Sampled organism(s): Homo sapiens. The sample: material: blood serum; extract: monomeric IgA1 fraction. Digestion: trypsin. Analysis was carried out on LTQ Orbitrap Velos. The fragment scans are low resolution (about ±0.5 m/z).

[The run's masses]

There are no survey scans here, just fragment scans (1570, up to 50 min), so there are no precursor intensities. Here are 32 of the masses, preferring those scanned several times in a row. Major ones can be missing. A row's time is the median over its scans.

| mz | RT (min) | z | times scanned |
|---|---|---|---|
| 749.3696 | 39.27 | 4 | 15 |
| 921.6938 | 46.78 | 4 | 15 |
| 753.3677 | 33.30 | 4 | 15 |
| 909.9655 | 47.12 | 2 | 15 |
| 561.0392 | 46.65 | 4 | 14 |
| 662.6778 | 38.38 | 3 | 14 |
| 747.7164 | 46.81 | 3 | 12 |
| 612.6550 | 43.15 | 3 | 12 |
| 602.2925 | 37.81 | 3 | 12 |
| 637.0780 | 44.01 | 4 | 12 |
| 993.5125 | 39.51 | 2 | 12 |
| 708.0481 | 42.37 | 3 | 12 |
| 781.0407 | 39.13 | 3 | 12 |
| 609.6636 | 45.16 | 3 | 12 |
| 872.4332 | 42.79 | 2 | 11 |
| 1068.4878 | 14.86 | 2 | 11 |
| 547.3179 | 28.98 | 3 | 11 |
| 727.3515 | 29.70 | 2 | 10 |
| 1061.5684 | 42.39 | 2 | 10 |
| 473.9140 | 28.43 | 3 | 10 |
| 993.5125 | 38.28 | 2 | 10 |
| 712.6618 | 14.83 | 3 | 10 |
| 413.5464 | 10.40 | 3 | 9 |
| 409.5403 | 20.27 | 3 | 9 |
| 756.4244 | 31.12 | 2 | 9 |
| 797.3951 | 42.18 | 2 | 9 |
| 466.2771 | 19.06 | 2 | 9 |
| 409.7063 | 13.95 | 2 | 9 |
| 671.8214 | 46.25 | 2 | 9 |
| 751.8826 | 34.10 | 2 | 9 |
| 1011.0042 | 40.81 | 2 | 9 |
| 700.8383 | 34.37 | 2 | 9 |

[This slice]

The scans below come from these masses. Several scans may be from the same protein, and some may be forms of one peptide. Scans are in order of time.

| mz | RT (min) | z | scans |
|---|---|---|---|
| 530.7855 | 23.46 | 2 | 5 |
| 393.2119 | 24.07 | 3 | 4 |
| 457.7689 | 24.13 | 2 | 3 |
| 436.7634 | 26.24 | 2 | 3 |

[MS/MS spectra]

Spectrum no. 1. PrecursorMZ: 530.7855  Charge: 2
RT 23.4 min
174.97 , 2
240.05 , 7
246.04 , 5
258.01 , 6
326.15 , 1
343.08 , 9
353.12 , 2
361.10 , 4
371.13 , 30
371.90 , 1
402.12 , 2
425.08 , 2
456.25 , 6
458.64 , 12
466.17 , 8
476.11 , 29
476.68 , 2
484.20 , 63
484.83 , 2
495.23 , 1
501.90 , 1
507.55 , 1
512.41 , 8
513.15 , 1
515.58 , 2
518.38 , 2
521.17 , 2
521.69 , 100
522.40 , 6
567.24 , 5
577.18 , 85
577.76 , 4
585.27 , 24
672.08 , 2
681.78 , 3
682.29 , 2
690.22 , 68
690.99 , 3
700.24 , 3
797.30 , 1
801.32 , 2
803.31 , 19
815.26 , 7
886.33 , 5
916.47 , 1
Fragment matches: none made
Likeliest peptide: no peptide assigned

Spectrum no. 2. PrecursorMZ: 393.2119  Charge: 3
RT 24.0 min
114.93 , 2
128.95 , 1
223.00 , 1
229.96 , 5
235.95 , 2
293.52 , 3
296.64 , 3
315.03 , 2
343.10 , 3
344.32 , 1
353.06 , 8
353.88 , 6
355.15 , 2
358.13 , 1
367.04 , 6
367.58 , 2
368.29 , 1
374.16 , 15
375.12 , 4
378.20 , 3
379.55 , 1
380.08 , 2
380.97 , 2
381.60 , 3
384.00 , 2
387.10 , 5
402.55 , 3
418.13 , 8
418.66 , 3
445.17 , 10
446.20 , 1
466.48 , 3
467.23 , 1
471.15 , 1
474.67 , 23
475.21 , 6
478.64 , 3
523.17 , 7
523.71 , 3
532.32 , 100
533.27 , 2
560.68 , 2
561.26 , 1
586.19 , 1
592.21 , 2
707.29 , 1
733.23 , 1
Fragment matches:
m/z 418.13: b9(2+)
m/z 343.10: y4
Likeliest peptide: GIPGPVGEQGLPG [45%]; else something else [55%]
Source protein: Collagen alpha-1(V) chain (COL5A1, P20908) (or a close relative), if the peptide is right

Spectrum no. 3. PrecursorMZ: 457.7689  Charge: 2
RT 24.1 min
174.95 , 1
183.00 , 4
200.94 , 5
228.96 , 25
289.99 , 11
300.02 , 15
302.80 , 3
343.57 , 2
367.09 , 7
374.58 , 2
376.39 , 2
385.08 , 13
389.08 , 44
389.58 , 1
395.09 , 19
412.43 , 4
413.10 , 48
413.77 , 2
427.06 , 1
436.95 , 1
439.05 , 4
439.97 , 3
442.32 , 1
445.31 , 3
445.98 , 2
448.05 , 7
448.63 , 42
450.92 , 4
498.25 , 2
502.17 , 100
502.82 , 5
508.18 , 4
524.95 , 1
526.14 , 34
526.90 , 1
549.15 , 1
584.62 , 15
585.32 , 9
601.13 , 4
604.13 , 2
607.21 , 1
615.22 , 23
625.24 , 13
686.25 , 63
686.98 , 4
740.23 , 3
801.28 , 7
Fragment matches: none made
Likeliest peptide: unidentified

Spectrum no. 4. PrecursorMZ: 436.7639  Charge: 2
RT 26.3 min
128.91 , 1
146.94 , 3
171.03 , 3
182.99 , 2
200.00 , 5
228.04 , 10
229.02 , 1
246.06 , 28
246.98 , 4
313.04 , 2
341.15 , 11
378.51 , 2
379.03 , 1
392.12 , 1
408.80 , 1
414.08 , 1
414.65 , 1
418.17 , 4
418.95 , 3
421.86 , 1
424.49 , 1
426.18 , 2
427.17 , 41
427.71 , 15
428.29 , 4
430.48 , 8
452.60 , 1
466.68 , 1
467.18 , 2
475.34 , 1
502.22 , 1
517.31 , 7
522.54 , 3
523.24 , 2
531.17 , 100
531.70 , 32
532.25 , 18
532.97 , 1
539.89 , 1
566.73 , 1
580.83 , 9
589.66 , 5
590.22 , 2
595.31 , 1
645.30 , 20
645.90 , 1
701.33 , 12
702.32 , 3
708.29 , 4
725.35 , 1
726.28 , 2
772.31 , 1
Fragment matches:
m/z 645.30: y5
m/z 532.25: y4
m/z 427.71: p-H2O(2+)
m/z 341.15: b3
m/z 228.04: b2
m/z 200.00: a2
m/z 708.29: b6-H2O
m/z 146.94: y1
Likeliest peptide: INLQKEK [75%]; else something else [25%]
Source protein: Chromosome-associated kinesin KIF4A (KIF4A, O95239) (or a close relative), if the peptide is right

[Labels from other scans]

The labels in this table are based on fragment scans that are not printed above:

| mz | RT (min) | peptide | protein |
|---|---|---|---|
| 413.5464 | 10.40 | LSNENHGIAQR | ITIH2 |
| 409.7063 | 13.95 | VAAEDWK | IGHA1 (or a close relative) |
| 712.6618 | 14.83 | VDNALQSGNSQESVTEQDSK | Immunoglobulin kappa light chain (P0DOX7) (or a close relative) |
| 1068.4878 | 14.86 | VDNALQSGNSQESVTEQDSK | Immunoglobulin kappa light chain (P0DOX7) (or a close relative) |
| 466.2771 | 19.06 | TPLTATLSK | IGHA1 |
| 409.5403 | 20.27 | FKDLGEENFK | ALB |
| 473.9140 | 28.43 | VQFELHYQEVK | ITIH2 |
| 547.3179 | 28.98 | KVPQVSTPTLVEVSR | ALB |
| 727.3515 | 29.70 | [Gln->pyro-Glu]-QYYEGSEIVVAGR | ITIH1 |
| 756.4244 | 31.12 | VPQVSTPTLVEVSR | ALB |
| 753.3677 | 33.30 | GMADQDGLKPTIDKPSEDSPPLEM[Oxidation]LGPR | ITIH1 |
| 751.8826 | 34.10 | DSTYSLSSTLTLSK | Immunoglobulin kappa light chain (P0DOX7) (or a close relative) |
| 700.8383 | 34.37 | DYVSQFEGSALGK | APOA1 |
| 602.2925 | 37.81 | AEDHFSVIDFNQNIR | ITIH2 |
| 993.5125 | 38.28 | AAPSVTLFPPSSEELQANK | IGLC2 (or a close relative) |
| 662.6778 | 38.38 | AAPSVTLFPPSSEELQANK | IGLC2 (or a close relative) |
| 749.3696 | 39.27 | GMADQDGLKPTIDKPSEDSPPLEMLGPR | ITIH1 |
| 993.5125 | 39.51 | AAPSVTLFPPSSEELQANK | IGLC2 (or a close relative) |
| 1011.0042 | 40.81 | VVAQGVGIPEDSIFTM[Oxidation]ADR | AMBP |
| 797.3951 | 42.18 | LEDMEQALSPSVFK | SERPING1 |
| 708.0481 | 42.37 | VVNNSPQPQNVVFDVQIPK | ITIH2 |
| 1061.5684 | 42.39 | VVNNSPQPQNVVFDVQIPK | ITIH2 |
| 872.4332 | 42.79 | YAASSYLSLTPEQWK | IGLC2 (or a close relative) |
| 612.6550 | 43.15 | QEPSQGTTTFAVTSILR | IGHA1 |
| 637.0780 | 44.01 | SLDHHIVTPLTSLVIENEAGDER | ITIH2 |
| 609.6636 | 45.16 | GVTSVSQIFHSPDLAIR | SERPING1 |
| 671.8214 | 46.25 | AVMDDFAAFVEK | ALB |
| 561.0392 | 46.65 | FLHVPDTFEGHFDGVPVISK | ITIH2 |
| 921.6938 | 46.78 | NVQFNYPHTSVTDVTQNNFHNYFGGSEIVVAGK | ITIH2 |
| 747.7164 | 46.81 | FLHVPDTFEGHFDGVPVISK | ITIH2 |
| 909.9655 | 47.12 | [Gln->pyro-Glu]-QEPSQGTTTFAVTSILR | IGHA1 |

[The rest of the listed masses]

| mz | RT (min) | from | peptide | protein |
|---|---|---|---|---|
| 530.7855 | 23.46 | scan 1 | unassigned | - |
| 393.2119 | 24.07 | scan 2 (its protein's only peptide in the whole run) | GIPGPVGEQGLPG (only a guess) | COL5A1 (or a close relative), if the peptide is right (rests on one peptide) |
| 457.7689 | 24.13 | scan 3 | unassigned | - |
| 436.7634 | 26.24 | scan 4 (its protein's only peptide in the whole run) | INLQKEK (uncertain) | KIF4A (or a close relative), if the peptide is right (rests on one peptide) |
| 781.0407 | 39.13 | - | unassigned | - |